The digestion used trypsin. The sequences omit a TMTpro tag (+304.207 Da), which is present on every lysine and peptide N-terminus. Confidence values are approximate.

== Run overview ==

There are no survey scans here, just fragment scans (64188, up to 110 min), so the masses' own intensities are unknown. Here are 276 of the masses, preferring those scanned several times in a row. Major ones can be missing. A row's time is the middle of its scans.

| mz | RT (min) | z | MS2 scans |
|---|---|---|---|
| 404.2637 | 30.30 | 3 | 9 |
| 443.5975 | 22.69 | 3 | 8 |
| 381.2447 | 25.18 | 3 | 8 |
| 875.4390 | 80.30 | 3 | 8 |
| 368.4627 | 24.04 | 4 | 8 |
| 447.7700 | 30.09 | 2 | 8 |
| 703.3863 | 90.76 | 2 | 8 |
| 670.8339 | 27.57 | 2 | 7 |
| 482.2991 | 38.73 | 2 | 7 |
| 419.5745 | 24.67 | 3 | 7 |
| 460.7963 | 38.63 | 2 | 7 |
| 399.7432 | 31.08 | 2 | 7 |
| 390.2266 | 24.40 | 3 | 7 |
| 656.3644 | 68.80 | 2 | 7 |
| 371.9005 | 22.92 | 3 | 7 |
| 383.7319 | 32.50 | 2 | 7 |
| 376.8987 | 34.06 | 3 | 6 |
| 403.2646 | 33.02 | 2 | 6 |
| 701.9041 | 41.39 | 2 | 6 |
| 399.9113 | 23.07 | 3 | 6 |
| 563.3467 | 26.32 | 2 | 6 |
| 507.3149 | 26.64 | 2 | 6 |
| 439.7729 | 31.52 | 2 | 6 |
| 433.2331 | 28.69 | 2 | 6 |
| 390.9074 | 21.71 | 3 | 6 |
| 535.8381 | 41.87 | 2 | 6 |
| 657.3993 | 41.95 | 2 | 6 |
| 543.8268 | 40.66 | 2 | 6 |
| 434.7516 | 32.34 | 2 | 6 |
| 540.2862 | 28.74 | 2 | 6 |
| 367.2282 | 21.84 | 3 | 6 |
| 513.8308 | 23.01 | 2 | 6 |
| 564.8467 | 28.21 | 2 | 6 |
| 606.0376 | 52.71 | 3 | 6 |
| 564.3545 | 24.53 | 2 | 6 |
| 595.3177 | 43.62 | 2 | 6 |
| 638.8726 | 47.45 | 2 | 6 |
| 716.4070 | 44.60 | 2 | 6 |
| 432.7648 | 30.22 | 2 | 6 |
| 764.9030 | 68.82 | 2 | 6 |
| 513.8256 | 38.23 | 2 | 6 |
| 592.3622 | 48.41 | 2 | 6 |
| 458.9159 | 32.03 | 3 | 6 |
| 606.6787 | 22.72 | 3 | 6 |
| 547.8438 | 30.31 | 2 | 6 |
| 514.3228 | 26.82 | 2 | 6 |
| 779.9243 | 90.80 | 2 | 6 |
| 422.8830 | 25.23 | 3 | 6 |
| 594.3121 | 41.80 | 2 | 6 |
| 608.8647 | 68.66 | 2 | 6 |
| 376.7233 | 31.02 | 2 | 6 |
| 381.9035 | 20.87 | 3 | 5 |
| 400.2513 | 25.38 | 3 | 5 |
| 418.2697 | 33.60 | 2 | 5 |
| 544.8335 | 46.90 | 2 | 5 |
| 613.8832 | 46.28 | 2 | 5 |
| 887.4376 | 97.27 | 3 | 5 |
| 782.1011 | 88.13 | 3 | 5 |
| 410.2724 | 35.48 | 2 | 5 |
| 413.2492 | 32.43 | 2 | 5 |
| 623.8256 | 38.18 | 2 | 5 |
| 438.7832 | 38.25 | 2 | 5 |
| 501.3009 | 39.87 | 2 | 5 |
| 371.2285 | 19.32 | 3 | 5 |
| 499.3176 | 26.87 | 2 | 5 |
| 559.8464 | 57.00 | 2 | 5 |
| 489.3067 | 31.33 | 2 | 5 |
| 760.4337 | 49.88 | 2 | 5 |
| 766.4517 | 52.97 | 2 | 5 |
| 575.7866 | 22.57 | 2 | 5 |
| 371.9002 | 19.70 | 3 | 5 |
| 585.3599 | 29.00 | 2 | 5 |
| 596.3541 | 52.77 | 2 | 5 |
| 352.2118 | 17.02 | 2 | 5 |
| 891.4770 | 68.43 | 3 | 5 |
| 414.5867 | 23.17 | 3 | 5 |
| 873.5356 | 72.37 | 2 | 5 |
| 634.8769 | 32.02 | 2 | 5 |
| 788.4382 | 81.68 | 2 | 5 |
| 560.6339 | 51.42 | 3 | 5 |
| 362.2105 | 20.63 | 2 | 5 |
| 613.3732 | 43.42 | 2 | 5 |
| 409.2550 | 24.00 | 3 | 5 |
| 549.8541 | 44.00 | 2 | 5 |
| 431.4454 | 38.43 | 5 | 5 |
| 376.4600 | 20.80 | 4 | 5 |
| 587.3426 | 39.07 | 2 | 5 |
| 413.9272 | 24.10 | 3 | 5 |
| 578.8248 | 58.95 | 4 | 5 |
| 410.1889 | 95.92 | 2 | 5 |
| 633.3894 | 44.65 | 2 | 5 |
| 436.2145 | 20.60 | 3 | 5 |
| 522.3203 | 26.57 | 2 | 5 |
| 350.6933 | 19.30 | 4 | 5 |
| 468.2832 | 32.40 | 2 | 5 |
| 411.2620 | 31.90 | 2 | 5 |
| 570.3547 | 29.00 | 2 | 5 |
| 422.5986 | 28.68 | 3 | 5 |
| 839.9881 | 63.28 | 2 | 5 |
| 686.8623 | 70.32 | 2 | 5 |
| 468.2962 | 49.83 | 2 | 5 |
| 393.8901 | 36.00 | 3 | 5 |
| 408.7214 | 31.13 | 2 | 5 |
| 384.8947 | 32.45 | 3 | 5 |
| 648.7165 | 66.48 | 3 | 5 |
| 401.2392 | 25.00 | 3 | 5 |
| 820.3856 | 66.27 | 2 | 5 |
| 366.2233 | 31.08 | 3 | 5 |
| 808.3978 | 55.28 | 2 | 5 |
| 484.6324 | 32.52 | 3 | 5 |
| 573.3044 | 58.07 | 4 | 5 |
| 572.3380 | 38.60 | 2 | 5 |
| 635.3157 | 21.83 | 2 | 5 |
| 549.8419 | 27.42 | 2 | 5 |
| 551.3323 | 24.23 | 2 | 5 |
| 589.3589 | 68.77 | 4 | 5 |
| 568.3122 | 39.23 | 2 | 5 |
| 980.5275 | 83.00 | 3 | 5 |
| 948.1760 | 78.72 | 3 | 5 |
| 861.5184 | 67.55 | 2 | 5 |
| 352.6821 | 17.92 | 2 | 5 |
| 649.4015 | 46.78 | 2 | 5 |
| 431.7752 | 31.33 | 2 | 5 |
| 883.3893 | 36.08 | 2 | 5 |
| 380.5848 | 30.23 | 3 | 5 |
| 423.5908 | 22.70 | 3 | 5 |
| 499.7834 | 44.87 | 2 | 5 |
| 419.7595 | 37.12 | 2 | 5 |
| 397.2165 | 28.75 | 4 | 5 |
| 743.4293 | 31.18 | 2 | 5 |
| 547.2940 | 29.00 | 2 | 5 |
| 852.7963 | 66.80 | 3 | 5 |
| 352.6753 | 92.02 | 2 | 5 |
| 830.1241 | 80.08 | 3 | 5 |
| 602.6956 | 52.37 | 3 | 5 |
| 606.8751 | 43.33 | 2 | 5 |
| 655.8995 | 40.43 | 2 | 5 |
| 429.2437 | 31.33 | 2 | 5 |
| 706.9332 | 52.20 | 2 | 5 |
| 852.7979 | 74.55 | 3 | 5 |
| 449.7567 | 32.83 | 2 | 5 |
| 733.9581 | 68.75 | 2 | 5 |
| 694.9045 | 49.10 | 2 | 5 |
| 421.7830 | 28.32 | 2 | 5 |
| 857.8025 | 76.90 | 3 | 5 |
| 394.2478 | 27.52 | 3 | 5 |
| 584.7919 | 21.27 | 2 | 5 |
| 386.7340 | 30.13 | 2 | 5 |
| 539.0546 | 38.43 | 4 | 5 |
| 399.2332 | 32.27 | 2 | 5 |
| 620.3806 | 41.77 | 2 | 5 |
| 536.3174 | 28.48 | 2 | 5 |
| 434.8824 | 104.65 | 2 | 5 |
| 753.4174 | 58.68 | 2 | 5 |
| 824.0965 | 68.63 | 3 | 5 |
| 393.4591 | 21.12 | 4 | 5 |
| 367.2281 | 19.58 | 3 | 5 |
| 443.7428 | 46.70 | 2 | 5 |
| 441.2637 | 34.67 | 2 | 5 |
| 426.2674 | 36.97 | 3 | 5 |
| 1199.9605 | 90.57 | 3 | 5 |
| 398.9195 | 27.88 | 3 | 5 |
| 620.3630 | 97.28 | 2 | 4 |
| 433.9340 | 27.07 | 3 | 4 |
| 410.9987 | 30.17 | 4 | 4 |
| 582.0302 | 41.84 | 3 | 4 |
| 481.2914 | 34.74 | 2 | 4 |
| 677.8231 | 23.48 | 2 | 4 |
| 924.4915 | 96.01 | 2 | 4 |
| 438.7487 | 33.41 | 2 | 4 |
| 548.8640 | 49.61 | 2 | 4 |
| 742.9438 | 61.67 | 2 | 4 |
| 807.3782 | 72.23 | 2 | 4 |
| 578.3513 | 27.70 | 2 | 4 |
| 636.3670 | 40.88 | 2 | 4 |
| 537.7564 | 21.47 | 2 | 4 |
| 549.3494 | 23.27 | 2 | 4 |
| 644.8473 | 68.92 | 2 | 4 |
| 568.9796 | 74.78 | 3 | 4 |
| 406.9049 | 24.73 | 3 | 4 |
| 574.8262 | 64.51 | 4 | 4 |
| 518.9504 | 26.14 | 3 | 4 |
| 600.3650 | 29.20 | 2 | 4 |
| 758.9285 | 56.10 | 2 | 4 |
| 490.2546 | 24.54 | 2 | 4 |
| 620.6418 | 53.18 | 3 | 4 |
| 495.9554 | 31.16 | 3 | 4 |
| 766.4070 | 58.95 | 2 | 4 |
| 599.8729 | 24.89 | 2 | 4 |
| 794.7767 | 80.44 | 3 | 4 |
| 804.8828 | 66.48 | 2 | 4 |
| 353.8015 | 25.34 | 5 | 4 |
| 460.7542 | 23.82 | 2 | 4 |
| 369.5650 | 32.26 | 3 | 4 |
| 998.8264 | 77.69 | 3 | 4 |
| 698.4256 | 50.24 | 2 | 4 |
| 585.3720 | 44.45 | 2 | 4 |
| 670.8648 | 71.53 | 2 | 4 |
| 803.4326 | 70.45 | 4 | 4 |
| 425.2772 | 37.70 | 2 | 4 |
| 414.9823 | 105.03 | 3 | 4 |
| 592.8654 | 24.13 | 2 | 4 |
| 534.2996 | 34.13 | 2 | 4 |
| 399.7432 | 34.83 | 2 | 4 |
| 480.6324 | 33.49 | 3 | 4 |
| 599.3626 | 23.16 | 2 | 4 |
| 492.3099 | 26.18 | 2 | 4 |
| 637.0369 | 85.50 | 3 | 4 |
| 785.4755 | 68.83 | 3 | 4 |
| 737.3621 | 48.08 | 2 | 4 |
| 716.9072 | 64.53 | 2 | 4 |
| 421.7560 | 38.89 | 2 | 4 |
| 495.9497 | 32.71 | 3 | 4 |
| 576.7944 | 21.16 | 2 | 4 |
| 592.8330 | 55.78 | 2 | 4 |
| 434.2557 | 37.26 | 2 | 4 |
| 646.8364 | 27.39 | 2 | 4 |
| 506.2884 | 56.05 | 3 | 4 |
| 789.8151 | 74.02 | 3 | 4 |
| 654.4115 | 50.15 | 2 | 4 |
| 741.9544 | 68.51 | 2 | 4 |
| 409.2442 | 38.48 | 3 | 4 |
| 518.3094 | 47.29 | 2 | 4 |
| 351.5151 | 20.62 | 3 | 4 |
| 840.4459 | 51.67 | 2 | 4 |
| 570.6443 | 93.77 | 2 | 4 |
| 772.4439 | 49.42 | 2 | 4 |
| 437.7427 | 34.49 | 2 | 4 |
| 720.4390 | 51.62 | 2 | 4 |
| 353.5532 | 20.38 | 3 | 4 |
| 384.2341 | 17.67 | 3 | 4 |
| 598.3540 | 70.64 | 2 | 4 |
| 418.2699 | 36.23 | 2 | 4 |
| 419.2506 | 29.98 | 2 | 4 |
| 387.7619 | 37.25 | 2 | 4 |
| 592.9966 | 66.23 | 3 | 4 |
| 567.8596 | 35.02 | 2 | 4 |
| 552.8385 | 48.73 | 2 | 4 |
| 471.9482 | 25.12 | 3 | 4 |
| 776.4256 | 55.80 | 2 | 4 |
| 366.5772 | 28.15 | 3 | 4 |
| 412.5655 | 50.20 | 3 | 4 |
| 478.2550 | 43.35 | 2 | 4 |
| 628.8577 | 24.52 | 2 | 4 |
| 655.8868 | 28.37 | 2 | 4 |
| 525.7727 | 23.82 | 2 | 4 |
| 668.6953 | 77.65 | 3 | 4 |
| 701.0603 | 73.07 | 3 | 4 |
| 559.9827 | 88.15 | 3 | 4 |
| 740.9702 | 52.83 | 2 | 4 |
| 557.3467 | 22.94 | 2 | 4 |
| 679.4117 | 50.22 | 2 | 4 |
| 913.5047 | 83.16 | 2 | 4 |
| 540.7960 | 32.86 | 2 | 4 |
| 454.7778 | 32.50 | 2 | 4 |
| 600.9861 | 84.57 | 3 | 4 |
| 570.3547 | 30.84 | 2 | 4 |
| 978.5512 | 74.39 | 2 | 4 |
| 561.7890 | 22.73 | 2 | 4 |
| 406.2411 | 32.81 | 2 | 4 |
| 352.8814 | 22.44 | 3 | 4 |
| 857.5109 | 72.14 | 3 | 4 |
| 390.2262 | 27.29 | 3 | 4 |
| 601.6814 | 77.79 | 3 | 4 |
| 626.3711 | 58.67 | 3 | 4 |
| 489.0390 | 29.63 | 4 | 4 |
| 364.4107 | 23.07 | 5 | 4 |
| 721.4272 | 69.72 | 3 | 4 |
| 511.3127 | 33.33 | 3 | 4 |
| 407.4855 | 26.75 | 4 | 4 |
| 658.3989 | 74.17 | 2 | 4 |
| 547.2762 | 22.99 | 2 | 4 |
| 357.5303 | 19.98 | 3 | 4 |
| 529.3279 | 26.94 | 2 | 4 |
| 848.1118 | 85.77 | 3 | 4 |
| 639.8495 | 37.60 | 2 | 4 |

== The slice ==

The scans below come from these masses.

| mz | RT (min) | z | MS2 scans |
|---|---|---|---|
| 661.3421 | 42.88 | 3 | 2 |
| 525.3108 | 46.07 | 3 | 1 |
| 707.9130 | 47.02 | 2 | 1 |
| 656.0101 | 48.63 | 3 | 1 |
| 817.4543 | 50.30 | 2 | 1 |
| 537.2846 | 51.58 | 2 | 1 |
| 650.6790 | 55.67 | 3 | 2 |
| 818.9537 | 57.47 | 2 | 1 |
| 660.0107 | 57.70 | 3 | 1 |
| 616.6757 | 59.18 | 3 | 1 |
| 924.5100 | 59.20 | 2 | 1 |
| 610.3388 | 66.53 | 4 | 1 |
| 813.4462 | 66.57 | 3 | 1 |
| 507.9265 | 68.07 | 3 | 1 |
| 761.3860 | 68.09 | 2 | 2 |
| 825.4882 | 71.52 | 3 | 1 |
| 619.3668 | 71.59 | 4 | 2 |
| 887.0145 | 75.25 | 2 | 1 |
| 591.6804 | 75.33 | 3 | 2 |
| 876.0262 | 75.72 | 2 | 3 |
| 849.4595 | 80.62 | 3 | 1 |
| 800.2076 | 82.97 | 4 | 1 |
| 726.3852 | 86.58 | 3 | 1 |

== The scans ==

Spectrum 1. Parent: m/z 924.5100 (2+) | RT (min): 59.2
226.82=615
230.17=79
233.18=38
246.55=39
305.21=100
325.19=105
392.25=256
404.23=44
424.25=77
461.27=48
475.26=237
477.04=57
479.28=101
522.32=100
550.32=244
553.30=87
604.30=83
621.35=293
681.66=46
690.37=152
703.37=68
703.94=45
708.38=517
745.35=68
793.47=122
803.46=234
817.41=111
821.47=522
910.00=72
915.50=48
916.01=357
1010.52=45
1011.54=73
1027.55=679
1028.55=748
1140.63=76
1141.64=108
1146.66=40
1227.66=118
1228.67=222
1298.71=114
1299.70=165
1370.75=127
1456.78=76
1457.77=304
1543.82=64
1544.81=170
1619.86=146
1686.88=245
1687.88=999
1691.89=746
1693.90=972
Top candidate: SSAASIPLNVEAQTR, 0.99
Labelled peaks: y3+ +QTR = 404.23, y4+ +A = 475.26, y5+ +E = 604.30, y6+ +V = 703.37, y7+ +N = 817.41, y9+ +PL = 1027.55, y10+ +I = 1140.63, y11+ +S = 1227.66, y12+ +A = 1298.71, y14+ +SA = 1456.78, b1+ +S = 392.25, b2+ +S = 479.28, b3+ +A = 550.32, b4+ +A = 621.35, b5+ +S = 708.38, b6+ +I = 821.47, y9-NH3+ = 1010.52, b2-H2O+ = 461.27, b5-H2O+ = 690.37, b6-H2O+ = 803.46, a3+ = 522.32, a6+ = 793.47, precursor-H2O++ = 915.50, int(PLN) = 325.19, int(PLNV) = 424.25, int(PLNVE) = 553.30, intact tag = 305.21, y9+ iso1 = 1028.55, y12+ iso1 = 1299.70

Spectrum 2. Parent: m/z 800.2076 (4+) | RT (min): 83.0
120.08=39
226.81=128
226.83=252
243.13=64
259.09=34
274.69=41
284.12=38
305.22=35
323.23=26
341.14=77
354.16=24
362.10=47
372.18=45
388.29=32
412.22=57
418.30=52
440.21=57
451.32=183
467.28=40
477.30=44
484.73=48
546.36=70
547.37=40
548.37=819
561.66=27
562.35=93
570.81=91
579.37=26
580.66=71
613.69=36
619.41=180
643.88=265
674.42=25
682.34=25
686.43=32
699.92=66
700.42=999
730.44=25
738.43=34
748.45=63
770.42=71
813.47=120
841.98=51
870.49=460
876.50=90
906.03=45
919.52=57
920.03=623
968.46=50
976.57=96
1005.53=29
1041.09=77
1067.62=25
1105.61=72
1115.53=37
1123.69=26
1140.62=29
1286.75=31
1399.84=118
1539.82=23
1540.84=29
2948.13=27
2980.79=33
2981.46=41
Top candidate: TKDGIYLPEGGVIQEIGAEAPK, 0.99
Labelled peaks: y1+ +K = 451.32, y2+ +P = 548.37, y2++ = 274.69, y3+ +A = 619.41, y4+ +E = 748.45, y6+ +GA = 876.50, b3++ +TKD = 477.30, b5+ +GI = 1123.69, b5++ = 562.35, b6+ +Y = 1286.75, b6++ = 643.88, b7+ +L = 1399.84, b7++ = 700.42, b9++ +PE = 813.47, b10++ +G = 841.98, b11++ +G = 870.49, b12++ +V = 920.03, b13++ +I = 976.57, y4-H2O+ = 730.44, int(EI) = 243.13, int(PEG) = 284.12, int(PEGG) = 341.14, int(PEGGV) = 440.21, intact tag = 305.22

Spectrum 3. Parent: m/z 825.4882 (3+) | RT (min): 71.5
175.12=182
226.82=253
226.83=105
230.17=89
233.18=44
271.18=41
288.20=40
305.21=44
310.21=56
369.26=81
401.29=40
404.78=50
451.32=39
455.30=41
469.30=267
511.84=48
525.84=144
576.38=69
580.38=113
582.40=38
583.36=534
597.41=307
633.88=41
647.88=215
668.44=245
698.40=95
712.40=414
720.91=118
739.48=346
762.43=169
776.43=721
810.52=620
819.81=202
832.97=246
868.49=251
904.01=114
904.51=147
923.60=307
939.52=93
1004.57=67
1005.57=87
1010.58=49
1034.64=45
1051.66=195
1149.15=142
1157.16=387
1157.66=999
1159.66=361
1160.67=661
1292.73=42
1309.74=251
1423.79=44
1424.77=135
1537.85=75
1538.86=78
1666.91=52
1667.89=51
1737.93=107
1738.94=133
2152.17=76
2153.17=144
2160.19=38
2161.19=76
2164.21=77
Top candidate: KAEIDEEQLAAAPVIIR, 0.99
Labelled peaks: y1+ +R = 175.12, y2+ +I = 288.20, y3+ +I = 401.29, y5+ +PV = 597.41, y6+ +A = 668.44, y7+ +A = 739.48, y8+ +A = 810.52, y9+ +L = 923.60, y10+ +Q = 1051.66, y12+ +EE = 1309.74, y13+ +D = 1424.77, y14+ +I = 1537.85, y15+ +E = 1666.91, y16+ +A = 1737.93, b1++ +K = 369.26, b2++ +A = 404.78, b3++ +E = 469.30, b4++ +I = 525.84, b5++ +D = 583.36, b6++ +E = 647.88, b7+ +E = 1423.79, b7++ = 712.40, b8++ +Q = 776.43, b9++ +L = 832.97, b10++ +A = 868.49, b11++ +A = 904.01, b12++ +A = 939.52, y2-NH3+ = 271.18, y5-NH3+ = 580.38, y10-NH3+ = 1034.64, precursor-NH3+++ = 819.81, int(PVI) = 310.21, intact tag = 305.21, b11++ iso1 = 904.51, y14+ iso1 = 1538.86, y16+ iso1 = 1738.94

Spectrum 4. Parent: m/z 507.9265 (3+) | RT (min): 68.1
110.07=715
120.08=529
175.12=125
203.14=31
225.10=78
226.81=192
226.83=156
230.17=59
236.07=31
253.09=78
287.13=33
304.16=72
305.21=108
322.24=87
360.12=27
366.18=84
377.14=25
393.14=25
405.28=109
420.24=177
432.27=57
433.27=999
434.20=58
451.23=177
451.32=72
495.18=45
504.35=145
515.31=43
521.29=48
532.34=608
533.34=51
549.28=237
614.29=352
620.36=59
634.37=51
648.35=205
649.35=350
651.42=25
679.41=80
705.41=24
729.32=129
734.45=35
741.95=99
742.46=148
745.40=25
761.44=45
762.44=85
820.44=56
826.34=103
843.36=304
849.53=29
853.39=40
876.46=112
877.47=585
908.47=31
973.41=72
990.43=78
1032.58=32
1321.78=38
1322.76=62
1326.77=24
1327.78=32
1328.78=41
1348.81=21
Top candidate: QVFNDYFER, 0.99
Labelled peaks: y1+ +R = 175.12, y2+ +E = 304.16, y3+ +F = 451.23, y4+ +Y = 614.29, y5+ +D = 729.32, y6+ +N = 843.36, y7+ +F = 990.43, b1+ +Q = 433.27, b2+ +V = 532.34, b3+ +F = 679.41, b5+ +ND = 908.47, y2-NH3+ = 287.13, y3-NH3+ = 434.20, y6-NH3+ = 826.34, y7-NH3+ = 973.41, b2-NH3+ = 515.31, a1+ = 405.28, a2+ = 504.35, a3+ = 651.42, int(FND) = 377.14, int(NDY) = 393.14, immonium F = 120.08, intact tag = 305.21

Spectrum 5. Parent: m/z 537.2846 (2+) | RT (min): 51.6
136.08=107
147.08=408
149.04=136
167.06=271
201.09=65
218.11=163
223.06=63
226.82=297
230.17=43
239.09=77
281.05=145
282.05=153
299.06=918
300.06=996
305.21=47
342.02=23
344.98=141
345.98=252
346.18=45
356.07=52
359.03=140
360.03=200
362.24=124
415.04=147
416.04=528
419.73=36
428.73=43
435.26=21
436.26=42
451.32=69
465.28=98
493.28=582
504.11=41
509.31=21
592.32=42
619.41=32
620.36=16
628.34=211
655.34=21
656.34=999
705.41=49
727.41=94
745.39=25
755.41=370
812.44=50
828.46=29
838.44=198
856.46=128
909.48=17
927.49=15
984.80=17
Top candidate: GMYVTAQ, 0.99
Labelled peaks: y1+ +Q = 147.08, y2+ +A = 218.11, b1+ +G = 362.24, b2+ +M = 493.28, b3+ +Y = 656.34, b4+ +V = 755.41, b5+ +T = 856.46, b6+ +A = 927.49, y2-NH3+ = 201.09, b5-H2O+ = 838.44, b6-H2O+ = 909.48, a2+ = 465.28, a3+ = 628.34, a4+ = 727.41, a5+ = 828.46, immonium Y = 136.08, intact tag = 305.21

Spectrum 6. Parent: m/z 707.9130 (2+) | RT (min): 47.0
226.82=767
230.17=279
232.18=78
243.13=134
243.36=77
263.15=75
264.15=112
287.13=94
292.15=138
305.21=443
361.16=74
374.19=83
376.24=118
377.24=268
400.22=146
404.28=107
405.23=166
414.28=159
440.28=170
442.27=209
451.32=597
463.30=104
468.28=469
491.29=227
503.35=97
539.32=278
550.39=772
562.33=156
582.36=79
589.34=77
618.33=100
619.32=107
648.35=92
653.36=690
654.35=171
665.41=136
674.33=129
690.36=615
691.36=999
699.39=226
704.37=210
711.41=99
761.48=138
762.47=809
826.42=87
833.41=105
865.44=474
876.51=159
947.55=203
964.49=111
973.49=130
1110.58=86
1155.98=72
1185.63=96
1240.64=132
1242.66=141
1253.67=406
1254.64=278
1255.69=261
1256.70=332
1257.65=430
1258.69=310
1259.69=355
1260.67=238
Top candidate: YANPN(deam)VK, 0.99
Labelled peaks: y1+ +K = 451.32, y2+ +V = 550.39, y3+ +N(deam) = 665.41, y4+ +P = 762.47, y5+ +N = 876.51, y6+ +A = 947.55, b1+ +Y = 468.28, b2+ +A = 539.32, b3+ +N = 653.36, b5+ +PN(deam) = 865.44, a1+ = 440.28, intact tag = 305.21

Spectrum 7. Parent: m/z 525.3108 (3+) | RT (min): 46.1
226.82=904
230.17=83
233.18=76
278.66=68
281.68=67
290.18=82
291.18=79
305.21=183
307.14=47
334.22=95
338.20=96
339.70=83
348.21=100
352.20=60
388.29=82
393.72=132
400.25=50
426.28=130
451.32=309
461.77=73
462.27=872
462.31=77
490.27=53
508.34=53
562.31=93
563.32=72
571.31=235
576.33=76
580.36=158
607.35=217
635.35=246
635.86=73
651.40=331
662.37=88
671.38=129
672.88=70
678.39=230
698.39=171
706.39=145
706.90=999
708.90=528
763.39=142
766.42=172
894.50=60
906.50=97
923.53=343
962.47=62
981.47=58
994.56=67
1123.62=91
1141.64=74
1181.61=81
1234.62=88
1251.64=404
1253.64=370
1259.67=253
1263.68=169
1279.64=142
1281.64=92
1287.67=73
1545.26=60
Top candidate: RYAIDAEK, 0.98
Labelled peaks: y1+ +K = 451.32, y2+ +E = 580.36, y3+ +A = 651.40, y4+ +D = 766.42, b3++ +RYA = 348.21, b5+ +ID = 923.53, b5++ = 462.27, b6+ +A = 994.56, b7+ +E = 1123.62, b7++ = 562.31, y2-H2O++ = 281.68, b2-NH3+ = 607.35, b3-NH3+ = 678.39, b3-NH3++ = 339.70, b5-NH3+ = 906.50, intact tag = 305.21

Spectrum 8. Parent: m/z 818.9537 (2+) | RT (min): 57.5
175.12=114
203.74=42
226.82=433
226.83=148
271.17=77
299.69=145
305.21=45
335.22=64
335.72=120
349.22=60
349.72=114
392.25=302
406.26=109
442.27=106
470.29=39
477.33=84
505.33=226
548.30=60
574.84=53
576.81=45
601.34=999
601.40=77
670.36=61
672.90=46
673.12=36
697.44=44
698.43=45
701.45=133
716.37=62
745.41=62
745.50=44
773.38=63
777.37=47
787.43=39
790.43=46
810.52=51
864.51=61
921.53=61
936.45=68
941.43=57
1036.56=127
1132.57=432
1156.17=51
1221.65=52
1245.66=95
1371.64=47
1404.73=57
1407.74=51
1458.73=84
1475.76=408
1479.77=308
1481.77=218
Top candidate: SLPVYGN(deam)GQQIR, 0.99
Labelled peaks: y1+ +R = 175.12, y5+ = 601.34, y6+ +N(deam) = 716.37, y7+ +G = 773.38, y8+ +Y = 936.45, y10+ +PV = 1132.57, y11+ +L = 1245.66, b1+ +S = 392.25, b2+ +L = 505.33, b4+ +PV = 701.45, b5+ +Y = 864.51, b6+ +G = 921.53, b7+ +N(deam) = 1036.56, b9+ +GQ = 1221.65, y2-NH3+ = 271.17, a2+ = 477.33, intact tag = 305.21

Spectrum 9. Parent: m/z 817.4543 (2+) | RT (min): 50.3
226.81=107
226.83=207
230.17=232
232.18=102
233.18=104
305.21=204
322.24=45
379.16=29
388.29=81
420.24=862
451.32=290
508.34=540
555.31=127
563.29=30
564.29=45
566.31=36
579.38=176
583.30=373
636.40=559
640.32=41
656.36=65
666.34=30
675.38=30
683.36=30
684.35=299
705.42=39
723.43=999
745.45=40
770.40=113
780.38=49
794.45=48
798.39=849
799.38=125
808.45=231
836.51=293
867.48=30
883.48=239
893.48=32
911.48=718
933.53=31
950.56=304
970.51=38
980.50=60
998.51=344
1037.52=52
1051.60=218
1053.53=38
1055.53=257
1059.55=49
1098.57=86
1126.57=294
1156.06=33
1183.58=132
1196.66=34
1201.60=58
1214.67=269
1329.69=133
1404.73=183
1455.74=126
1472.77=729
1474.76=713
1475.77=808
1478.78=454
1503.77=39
Top candidate: DYTNISGAGK, 0.99
Labelled peaks: y1+ +K = 451.32, y2+ +G = 508.34, y3+ +A = 579.38, y4+ +G = 636.40, y5+ +S = 723.43, y6+ +I = 836.51, y7+ +N = 950.56, y8+ +T = 1051.60, y9+ +Y = 1214.67, b1+ +D = 420.24, b2+ +Y = 583.30, b3+ +T = 684.35, b4+ +N = 798.39, b5+ +I = 911.48, b6+ +S = 998.51, b7+ +G = 1055.53, b8+ +A = 1126.57, b9+ +G = 1183.58, y5-H2O+ = 705.42, y7-NH3+ = 933.53, y9-H2O+ = 1196.66, b3-H2O+ = 666.34, b4-H2O+ = 780.38, b6-H2O+ = 980.50, b7-H2O+ = 1037.52, a2+ = 555.31, a3+ = 656.36, a4+ = 770.40, a5+ = 883.48, a6+ = 970.51, a8+ = 1098.57, precursor-H2O++ = 808.45, int(YTN) = 379.16, intact tag = 305.21

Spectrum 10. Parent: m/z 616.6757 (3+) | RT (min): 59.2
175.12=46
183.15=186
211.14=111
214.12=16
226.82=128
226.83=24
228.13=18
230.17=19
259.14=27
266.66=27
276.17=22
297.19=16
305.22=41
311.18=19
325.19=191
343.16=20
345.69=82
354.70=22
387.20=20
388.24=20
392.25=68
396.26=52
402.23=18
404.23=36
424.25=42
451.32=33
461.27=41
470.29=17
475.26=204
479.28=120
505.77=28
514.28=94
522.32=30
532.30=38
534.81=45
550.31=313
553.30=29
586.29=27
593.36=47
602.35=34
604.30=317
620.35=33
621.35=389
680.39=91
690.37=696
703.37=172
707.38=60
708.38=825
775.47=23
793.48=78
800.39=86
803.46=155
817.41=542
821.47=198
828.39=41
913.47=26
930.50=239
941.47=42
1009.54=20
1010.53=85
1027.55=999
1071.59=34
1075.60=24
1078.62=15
The same neutral mass as scan 1, in a different charge state and at about the same time. The peaks in common include scan 1's b5+, b6+, y3+, y4+, y5+, y6+, y7+ and y9+.
Top candidate: SSAASIPLNVEAQTR, 0.99
Labelled peaks: y1+ +R = 175.12, y2+ +T = 276.17, y3+ +Q = 404.23, y4+ +A = 475.26, y5+ +E = 604.30, y6+ +V = 703.37, y7+ +N = 817.41, y8+ +L = 930.50, y9+ +P = 1027.55, y9++ = 514.28, b1+ +S = 392.25, b2+ +S = 479.28, b3+ +A = 550.31, b4+ +A = 621.35, b5+ +S = 708.38, b6+ +I = 821.47, y2-NH3+ = 259.14, y3-NH3+ = 387.20, y5-H2O+ = 586.29, y7-NH3+ = 800.39, y8-NH3+ = 913.47, y9-H2O+ = 1009.54, y9-NH3+ = 1010.53, y9-NH3++ = 505.77, b2-H2O+ = 461.27, b3-H2O+ = 532.30, b5-H2O+ = 690.37, b6-H2O+ = 803.46, a3+ = 522.32, a4+ = 593.36, a5+ = 680.39, a6+ = 793.48, int(IP-CO) = 183.15, int(IP) = 211.14, int(NV) = 214.12, int(LN) = 228.13, int(PLN) = 325.19, int(NVE) = 343.16, int(PLNV) = 424.25, int(PLNVE) = 553.30, intact tag = 305.22

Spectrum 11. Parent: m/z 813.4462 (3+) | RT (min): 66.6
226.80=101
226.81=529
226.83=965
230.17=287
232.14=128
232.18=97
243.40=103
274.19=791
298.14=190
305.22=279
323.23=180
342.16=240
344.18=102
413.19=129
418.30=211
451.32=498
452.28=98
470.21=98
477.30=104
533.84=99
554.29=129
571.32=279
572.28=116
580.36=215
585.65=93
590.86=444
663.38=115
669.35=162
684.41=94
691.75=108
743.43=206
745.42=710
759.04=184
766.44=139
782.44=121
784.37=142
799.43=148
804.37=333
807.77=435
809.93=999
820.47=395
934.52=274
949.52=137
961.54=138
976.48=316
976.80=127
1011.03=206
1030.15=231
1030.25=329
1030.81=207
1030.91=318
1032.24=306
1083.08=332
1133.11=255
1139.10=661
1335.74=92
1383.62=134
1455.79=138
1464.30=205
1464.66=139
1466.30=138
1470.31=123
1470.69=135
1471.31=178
Top candidate: LTSVDEHGDRLNIIPAEVR, 0.90
Labelled peaks: y2+ +VR = 274.19, y5+ +PAE = 571.32, y6+ +I = 684.41, y10++ = 590.86, y13++ +HGD = 745.42, y14++ +E = 809.93, y18++ = 1011.03, b1+ +L = 418.30, b5+ = 820.47, b6+ +E = 949.52, b14++ = 934.52, b17++ +PAE = 1083.08, y5-NH3+ = 554.29, y12-NH3+ = 1335.74, precursor-NH3+++ = 807.77, int(PAE) = 298.14, intact tag = 305.22

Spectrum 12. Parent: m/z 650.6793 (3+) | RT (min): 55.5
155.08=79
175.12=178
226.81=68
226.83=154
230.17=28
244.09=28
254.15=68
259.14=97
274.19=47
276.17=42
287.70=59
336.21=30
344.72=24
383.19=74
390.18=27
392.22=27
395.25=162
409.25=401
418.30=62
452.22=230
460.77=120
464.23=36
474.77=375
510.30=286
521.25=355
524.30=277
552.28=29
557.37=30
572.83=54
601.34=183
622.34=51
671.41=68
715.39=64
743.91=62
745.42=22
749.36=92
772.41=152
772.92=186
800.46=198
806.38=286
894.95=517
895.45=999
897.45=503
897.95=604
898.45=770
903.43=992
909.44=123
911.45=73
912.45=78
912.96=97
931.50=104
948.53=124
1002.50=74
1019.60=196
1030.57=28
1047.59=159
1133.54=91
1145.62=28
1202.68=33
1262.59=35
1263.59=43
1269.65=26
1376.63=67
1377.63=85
Top candidate: IRNEMVPGVEGGMTR, 0.99
Labelled peaks: y1+ +R = 175.12, y2+ +T = 276.17, y4+ +GM = 464.23, y5+ +G = 521.25, y7+ +VE = 749.36, y8+ +G = 806.38, y9+ +P = 903.43, y9++ = 452.22, y10+ +V = 1002.50, y11+ +M = 1133.54, y12+ +E = 1262.59, y13+ +N = 1376.63, b1+ +I = 418.30, b2++ +R = 287.70, b3++ +N = 344.72, b4++ +E = 409.25, b5+ +M = 948.53, b5++ = 474.77, b6+ +V = 1047.59, b6++ = 524.30, b7++ +P = 572.83, b8++ +G = 601.34, b10++ +VE = 715.39, b11++ +G = 743.91, b12++ +G = 772.41, y2-NH3+ = 259.14, y3-NH3+ = 390.18, b2-NH3+ = 557.37, b3-NH3+ = 671.41, b3-NH3++ = 336.21, b4-NH3+ = 800.46, b5-NH3+ = 931.50, b6-NH3+ = 1030.57, a6+ = 1019.60, int(PG) = 155.08, int(NE) = 244.09, int(VPG) = 254.15, int(PGVE) = 383.19, b12++ iso1 = 772.92, y12+ iso1 = 1263.59, y13+ iso1 = 1377.63

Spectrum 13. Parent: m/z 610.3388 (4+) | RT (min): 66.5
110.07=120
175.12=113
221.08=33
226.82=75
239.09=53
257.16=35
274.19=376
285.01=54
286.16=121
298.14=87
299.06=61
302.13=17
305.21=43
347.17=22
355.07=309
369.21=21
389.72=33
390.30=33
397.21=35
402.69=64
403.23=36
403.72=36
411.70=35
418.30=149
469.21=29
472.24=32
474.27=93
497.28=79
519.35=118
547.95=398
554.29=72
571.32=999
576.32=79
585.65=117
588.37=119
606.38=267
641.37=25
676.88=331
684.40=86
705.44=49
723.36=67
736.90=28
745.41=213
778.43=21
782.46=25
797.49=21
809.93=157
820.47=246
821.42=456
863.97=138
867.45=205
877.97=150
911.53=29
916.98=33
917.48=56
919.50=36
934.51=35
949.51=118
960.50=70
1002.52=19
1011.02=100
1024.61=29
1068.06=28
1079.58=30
Same neutral mass as scan 11, at another charge and at about the same time. Recurring here: scan 11's b6+, b14++, y2+, y5+, y6+, y13++, y14++ and y18++.
Top candidate: LTSVDEHGDRLNIIPAEVR, 0.99
Labelled peaks: y1+ +R = 175.12, y2+ +V = 274.19, y3+ +E = 403.23, y4+ +A = 474.27, y5+ +P = 571.32, y5++ = 286.16, y6+ +I = 684.40, y7+ +I = 797.49, y8+ +N = 911.53, y9+ +L = 1024.61, y12++ +GDR = 676.88, y13++ +H = 745.41, y13+++ = 497.28, y14++ +E = 809.93, y15++ +D = 867.45, y16++ +V = 916.98, y17++ +S = 960.50, y18++ +T = 1011.02, b1+ +L = 418.30, b2+ +T = 519.35, b3+ +S = 606.38, b4+ +V = 705.44, b5+ +D = 820.47, b6+ +E = 949.51, b10+++ = 472.24, b12++ +LN = 821.42, b12+++ = 547.95, b13++ +I = 877.97, b13+++ = 585.65, b14++ +I = 934.51, y2-NH3+ = 257.16, y5-NH3+ = 554.29, y13-NH3++ = 736.90, b3-H2O+ = 588.37, a1+ = 390.30, int(PAE) = 298.14, int(SVD) = 302.13, int(PAEV) = 397.21, immonium H = 110.07, intact tag = 305.21, y16++ iso1 = 917.48

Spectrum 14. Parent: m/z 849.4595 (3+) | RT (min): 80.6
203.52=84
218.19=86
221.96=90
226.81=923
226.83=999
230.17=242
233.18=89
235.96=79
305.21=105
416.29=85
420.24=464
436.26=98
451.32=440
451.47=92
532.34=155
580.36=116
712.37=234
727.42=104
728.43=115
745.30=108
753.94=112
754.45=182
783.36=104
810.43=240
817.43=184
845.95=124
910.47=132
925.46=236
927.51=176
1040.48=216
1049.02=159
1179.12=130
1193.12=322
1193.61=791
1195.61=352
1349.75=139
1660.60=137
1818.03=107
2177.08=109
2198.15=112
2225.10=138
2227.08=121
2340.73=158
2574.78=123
Top candidate: DFGSVDN(deam)FKAEFEK, 0.99
Labelled peaks: y1+ +K = 451.32, y2+ +E = 580.36, y3+ +F = 727.42, y5+ +AE = 927.51, y7++ +FK = 753.94, b1+ +D = 420.24, b5+ = 810.43, b6+ +D = 925.46, b7+ +N(deam) = 1040.48, b10++ +FKA = 845.95, b11++ +E = 910.47, intact tag = 305.21, y7++ iso1 = 754.45

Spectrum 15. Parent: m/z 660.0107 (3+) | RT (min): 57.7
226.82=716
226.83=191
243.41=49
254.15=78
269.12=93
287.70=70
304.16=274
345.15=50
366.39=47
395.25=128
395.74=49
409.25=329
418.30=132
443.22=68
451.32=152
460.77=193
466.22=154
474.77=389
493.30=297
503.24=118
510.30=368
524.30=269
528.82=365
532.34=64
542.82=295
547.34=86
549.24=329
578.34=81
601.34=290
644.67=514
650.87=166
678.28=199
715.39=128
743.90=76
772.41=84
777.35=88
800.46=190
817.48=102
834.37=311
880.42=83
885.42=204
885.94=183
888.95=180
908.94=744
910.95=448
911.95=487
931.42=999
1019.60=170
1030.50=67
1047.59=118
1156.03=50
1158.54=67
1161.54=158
Compared with scan 12, this peptide measures about 27.99 Da heavier. The peaks in common include that scan's b4++, b5++, b6+, b6++, b8++, b10++, b11++ and b12++. Shifted by that mass: scan 12's y2+ to 304.16, y5+ to 549.24, y7+ to 777.35, y8+ to 834.37, y9+ to 931.42.
Top candidate: IRNEMVPGVEGGMT(fo)R, 0.85
Labelled peaks: y2+ +T(fo)R = 304.16, y5+ +GGM = 549.24, y6+ +E = 678.28, y7+ +V = 777.35, y8+ +G = 834.37, y9+ +P = 931.42, y9++ = 466.22, y10+ +V = 1030.50, y11+ +M = 1161.54, b1+ +I = 418.30, b2++ +R = 287.70, b4+ +NE = 817.48, b4++ = 409.25, b5++ +M = 474.77, b6+ +V = 1047.59, b6++ = 524.30, b8++ +PG = 601.34, b9++ +V = 650.87, b10++ +E = 715.39, b11++ +G = 743.90, b12++ +G = 772.41, b4-NH3+ = 800.46, a6+ = 1019.60, int(VPG) = 254.15

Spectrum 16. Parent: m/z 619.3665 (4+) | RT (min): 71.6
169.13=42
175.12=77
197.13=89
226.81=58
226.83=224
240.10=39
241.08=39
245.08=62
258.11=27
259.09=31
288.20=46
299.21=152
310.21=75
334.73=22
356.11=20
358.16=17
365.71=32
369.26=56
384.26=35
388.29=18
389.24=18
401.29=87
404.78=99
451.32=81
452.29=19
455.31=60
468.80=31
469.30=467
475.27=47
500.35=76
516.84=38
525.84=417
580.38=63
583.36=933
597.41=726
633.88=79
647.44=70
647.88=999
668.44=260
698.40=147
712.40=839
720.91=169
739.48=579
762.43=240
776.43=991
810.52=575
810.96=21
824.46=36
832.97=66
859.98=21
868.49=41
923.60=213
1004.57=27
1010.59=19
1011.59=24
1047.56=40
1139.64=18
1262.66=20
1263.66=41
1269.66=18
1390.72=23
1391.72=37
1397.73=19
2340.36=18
The same neutral mass as scan 3, in a different charge state and at about the same time. Recurring here: scan 3's y1+, y2+, y3+, y5+, y6+, y7+, y8+ and y9+.
Top candidate: KAEIDEEQLAAAPVIIR, 0.99
Labelled peaks: y1+ +R = 175.12, y2+ +I = 288.20, y3+ +I = 401.29, y4+ +V = 500.35, y5+ +P = 597.41, y5++ = 299.21, y6+ +A = 668.44, y6++ = 334.73, y7+ +A = 739.48, y8+ +A = 810.52, y9+ +L = 923.60, b1++ +K = 369.26, b2++ +A = 404.78, b3++ +E = 469.30, b4++ +I = 525.84, b5++ +D = 583.36, b6++ +E = 647.88, b7++ +E = 712.40, b8++ +Q = 776.43, b9++ +L = 832.97, b10++ +A = 868.49, y3-NH3+ = 384.26, y5-NH3+ = 580.38, b4-H2O++ = 516.84, b9-NH3++ = 824.46, b10-NH3++ = 859.98, int(PV-CO) = 169.13, int(PV) = 197.13, int(EQ-H2O) = 240.10, int(EE-H2O) = 241.08, int(DE) = 245.08, int(EQ) = 258.11, int(EE) = 259.09, int(PVI) = 310.21, int(EID) = 358.16

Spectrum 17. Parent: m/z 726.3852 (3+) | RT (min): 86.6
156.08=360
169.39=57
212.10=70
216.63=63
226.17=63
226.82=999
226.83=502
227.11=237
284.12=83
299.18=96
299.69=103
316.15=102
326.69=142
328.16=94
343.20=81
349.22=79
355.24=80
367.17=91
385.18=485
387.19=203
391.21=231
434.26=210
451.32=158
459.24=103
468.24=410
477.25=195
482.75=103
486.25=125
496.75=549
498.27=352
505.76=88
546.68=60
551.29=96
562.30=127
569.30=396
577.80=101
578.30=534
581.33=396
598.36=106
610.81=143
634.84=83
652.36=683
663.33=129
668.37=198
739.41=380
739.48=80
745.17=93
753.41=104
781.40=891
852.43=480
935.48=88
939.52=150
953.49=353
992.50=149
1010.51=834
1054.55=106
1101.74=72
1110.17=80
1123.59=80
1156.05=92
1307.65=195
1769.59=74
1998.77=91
Top candidate: EFAEATGIDSLAVAIGTAH, 0.99
Labelled peaks: y1+ +H = 156.08, y2+ +A = 227.11, y3+ +T = 328.16, y4+ +G = 385.18, y5+ +I = 498.27, y6+ +A = 569.30, y7+ +V = 668.37, y8+ +A = 739.41, y10+ +SL = 939.52, y11+ +D = 1054.55, b1+ +E = 434.26, b2+ +F = 581.33, b3+ +A = 652.36, b4+ +E = 781.40, b5+ +A = 852.43, b6+ +T = 953.49, b7+ +G = 1010.51, b8+ +I = 1123.59, y4-H2O+ = 367.17, y6-H2O+ = 551.29, b6-H2O+ = 935.48, b7-H2O+ = 992.50, b10-H2O+ = 1307.65, a4+ = 753.41, int(IDS) = 316.15, int(ATGI) = 343.20, int(LAVA) = 355.24, int(TGID) = 387.19

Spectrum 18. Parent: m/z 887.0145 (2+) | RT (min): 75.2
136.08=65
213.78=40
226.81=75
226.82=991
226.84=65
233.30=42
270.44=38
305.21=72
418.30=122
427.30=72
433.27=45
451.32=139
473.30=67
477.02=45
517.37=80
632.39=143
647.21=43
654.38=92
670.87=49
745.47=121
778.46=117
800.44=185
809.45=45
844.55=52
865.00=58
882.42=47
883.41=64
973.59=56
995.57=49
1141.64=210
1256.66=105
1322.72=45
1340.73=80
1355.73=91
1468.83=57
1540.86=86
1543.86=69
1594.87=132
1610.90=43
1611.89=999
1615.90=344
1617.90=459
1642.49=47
Top candidate: LVDIVEPTEK and a sodium ion in place of a proton (+21.982 Da), position not fixed by the fragments, 0.90
Labelled peaks: y1+ +K = 451.32, y4+ +PTE(na) = 800.44, y7+ +IVE = 1141.64, y8+ +D = 1256.66, y9+ +V = 1355.73, b1+ +L = 418.30, b2+ +V = 517.37, b3+ +D = 632.39, b4+ +I = 745.47, b5+ +V = 844.55, b6+ +E = 973.59, b9+ +PTE(na) = 1322.72, intact tag = 305.21

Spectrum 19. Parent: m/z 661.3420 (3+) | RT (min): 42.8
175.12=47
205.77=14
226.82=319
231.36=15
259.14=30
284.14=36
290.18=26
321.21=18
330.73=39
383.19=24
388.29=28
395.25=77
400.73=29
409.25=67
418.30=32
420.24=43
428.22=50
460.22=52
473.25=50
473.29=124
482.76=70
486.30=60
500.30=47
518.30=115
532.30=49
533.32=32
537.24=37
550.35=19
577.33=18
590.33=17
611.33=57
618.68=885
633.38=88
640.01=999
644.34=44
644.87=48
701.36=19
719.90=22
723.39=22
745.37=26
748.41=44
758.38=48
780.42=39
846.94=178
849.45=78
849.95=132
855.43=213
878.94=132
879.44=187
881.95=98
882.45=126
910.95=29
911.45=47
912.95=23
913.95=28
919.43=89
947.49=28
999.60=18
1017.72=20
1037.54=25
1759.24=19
Against scan 12, the neutral mass is about 31.99 Da heavier. The peaks in common include that scan's b1+, b4++ and y1+.
Top candidate: IRNEM(ox)VPGVEGGM(ox)TR, 0.90
Labelled peaks: y1+ +R = 175.12, y5+ = 537.24, y9+ = 919.43, y9++ = 460.22, b1+ +I = 418.30, b4++ +RNE = 409.25, b5++ +M(ox) = 482.76, b6++ +V = 532.30, b10++ = 723.39, b12++ +GG = 780.42, y2-NH3+ = 259.14, y5-CH4SO+ = 473.25, y7-CH4SO+ = 701.36, y8-CH4SO+ = 758.38, y9-CH4SO+ = 855.43, y9-CH4SO++ = 428.22, b4-NH3++ = 400.73, b5-NH3+ = 947.49, precursor-CH4SO+++ = 640.01

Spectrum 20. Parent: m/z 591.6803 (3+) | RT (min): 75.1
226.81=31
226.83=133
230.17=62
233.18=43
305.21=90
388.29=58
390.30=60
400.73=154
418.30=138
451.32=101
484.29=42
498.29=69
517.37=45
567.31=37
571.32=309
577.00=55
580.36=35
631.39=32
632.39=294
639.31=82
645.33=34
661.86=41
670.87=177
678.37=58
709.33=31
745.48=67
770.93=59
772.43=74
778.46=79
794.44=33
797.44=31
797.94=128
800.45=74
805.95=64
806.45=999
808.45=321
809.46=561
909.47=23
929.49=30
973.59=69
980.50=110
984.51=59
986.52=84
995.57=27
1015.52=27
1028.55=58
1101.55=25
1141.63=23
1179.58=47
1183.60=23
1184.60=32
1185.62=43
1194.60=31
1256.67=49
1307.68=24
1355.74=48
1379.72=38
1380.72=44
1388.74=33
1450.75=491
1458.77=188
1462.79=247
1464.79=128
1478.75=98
Same neutral mass as scan 18, at another charge and at about the same time. A modification may sit on another residue here, which would move the fragments between the two sites. Recurring here: that scan's b1+, b2+, b3+, b4+, y1+, y7+, y8+ and y9+.
Top candidate: LVDIVEPTEK plus a sodium ion in place of a proton (+21.982 Da), site not determined, 0.90
Labelled peaks: y1+ +K = 451.32, y2+ +E = 580.36, y4+ +PT = 778.46, y5+ +E(na) = 929.49, y6+ +V = 1028.55, y7+ +I = 1141.63, y7++ = 571.32, y8+ +D = 1256.67, y9+ +V = 1355.74, y9++ = 678.37, b1+ +L = 418.30, b2+ +V = 517.37, b3+ +D = 632.39, b4+ +I = 745.48, b6+ +VE(na) = 995.57, a1+ = 390.30, intact tag = 305.21

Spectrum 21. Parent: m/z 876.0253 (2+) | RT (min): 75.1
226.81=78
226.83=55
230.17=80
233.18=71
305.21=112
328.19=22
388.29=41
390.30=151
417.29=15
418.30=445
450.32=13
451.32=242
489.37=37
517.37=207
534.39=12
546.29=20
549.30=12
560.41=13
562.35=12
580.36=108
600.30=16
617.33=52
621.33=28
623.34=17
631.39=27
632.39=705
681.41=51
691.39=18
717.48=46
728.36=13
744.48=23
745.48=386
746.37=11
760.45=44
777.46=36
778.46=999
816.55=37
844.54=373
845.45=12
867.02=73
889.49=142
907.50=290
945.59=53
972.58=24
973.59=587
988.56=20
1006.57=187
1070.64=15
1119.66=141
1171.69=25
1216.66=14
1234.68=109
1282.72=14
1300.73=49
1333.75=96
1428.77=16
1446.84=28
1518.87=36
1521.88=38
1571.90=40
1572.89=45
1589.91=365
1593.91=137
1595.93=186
Relative to scan 18, this peptide measures about 21.98 Da lighter. Shared peaks include scan 18's b1+, b2+, b3+, b4+, b5+, b6+ and y1+. Shifted by that mass: that scan's b9+ to 1300.73, y4+ to 778.46, y7+ to 1119.66, y8+ to 1234.68, y9+ to 1333.75.
Top candidate: LVDIVEPTEK, 0.99
Labelled peaks: y1+ +K = 451.32, y2+ +E = 580.36, y3+ +T = 681.41, y4+ +P = 778.46, y5+ +E = 907.50, y6+ +V = 1006.57, y7+ +I = 1119.66, y8+ +D = 1234.68, y9+ +V = 1333.75, b1+ +L = 418.30, b2+ +V = 517.37, b3+ +D = 632.39, b4+ +I = 745.48, b5+ +V = 844.54, b6+ +E = 973.59, b7+ +P = 1070.64, b8+ +T = 1171.69, b9+ +E = 1300.73, y2-H2O+ = 562.35, y4-H2O+ = 760.45, y5-H2O+ = 889.49, y6-H2O+ = 988.56, y8-H2O+ = 1216.66, b9-H2O+ = 1282.72, a1+ = 390.30, a2+ = 489.37, a4+ = 717.48, a5+ = 816.55, a6+ = 945.59, precursor-H2O++ = 867.02, int(VDI) = 328.19, intact tag = 305.21

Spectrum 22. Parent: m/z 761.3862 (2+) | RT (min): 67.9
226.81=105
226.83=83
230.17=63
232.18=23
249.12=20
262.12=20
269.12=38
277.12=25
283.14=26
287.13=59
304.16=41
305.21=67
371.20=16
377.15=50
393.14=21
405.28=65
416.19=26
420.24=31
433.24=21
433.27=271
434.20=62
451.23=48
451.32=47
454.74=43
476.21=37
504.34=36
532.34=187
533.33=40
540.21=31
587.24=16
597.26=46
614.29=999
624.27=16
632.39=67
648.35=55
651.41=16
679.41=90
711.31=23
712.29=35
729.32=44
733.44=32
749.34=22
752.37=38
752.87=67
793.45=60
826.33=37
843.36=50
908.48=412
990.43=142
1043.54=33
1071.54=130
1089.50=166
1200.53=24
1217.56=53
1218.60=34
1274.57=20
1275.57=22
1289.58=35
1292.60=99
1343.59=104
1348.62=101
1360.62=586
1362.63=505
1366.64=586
Same neutral mass as scan 4, at another charge and at about the same time. The peaks in common include that scan's b3+, b5+, y2+, y3+, y4+, y5+, y6+ and y7+.
Top candidate: QVFNDYFER, 0.99
Labelled peaks: y2+ +ER = 304.16, y3+ +F = 451.23, y4+ +Y = 614.29, y5+ +D = 729.32, y6+ +N = 843.36, y7+ +F = 990.43, y8+ +V = 1089.50, b1+ +Q = 433.27, b2+ +V = 532.34, b3+ +F = 679.41, b4+ +N = 793.45, b5+ +D = 908.48, b6+ +Y = 1071.54, y2-NH3+ = 287.13, y3-NH3+ = 434.20, y4-NH3+ = 597.26, y5-H2O+ = 711.31, y5-NH3+ = 712.29, y6-NH3+ = 826.33, a1+ = 405.28, a2+ = 504.34, a3+ = 651.41, a6+ = 1043.54, precursor-H2O++ = 752.37, precursor-NH3++ = 752.87, int(FE-CO) = 249.12, int(FN) = 262.12, int(FE) = 277.12, int(FND) = 377.15, int(NDY) = 393.14, int(VFND) = 476.21, int(FNDY) = 540.21, intact tag = 305.21

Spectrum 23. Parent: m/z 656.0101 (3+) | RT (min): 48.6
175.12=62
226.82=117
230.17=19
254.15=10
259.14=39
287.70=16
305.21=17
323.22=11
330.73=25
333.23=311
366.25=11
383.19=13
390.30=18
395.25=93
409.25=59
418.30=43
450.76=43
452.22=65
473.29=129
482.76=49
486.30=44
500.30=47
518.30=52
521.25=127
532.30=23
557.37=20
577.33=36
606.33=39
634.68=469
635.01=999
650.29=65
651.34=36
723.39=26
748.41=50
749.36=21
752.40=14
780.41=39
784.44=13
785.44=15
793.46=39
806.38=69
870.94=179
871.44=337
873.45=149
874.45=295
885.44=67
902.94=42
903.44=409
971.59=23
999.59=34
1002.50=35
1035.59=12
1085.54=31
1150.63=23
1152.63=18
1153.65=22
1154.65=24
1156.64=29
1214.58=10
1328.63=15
Relative to scan 19, the neutral mass is about 16.00 Da lighter. Shared peaks include scan 19's b1+, b4++, b5++, b6++, b10++, b12++ and y1+. Moved by the same mass, divided by the ion's charge: scan 19's y5+ to 521.25, y9+ to 903.44, y9++ to 452.22.
Top candidate: IRNEM(ox)VPGVEGGMTR, 0.99
Labelled peaks: y1+ +R = 175.12, y5+ = 521.25, y6+ +E = 650.29, y7+ +V = 749.36, y8+ +G = 806.38, y9+ +P = 903.44, y9++ = 452.22, y10+ +V = 1002.50, b1+ +I = 418.30, b2++ +R = 287.70, b4++ +NE = 409.25, b5++ +M(ox) = 482.76, b6++ +V = 532.30, b10++ = 723.39, b12++ +GG = 780.41, y2-NH3+ = 259.14, y11-CH4SO+ = 1085.54, y12-CH4SO+ = 1214.58, y13-CH4SO+ = 1328.63, b2-NH3+ = 557.37, b6-CH4SO+ = 999.59, a1+ = 390.30, precursor-CH4SO+++ = 634.68, int(VPG) = 254.15, int(PGVE) = 383.19, intact tag = 305.21, precursor-CH4SO+++ iso1 = 635.01

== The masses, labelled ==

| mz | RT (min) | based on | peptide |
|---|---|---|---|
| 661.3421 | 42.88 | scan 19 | IRNEM(ox)VPGVEGGM(ox)TR |
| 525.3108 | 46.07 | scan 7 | RYAIDAEK |
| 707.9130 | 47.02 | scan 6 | YANPN(deam)VK |
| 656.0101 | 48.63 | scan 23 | IRNEM(ox)VPGVEGGMTR |
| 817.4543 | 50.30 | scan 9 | DYTNISGAGK |
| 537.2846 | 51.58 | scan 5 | GMYVTAQ |
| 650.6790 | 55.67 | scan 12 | IRNEMVPGVEGGMTR |
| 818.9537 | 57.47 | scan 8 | SLPVYGN(deam)GQQIR |
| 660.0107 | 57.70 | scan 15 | IRNEMVPGVEGGMT(fo)R |
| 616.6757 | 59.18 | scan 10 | SSAASIPLNVEAQTR |
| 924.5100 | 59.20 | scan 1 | SSAASIPLNVEAQTR |
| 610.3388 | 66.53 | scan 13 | LTSVDEHGDRLNIIPAEVR |
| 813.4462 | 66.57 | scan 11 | LTSVDEHGDRLNIIPAEVR |
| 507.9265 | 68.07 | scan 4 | QVFNDYFER |
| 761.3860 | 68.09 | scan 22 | QVFNDYFER |
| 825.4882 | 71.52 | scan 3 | KAEIDEEQLAAAPVIIR |
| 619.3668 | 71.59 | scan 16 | KAEIDEEQLAAAPVIIR |
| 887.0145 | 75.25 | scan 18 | LVDIVEPTEK, carrying a sodium ion in place of a proton (+21.982 Da) at an undetermined site |
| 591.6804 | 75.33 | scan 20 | LVDIVEPTEK + a sodium ion in place of a proton (+21.982 Da) (site open) |
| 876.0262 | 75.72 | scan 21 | LVDIVEPTEK |
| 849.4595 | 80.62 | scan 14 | DFGSVDN(deam)FKAEFEK |
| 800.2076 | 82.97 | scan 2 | TKDGIYLPEGGVIQEIGAEAPK |
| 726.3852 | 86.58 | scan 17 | EFAEATGIDSLAVAIGTAH |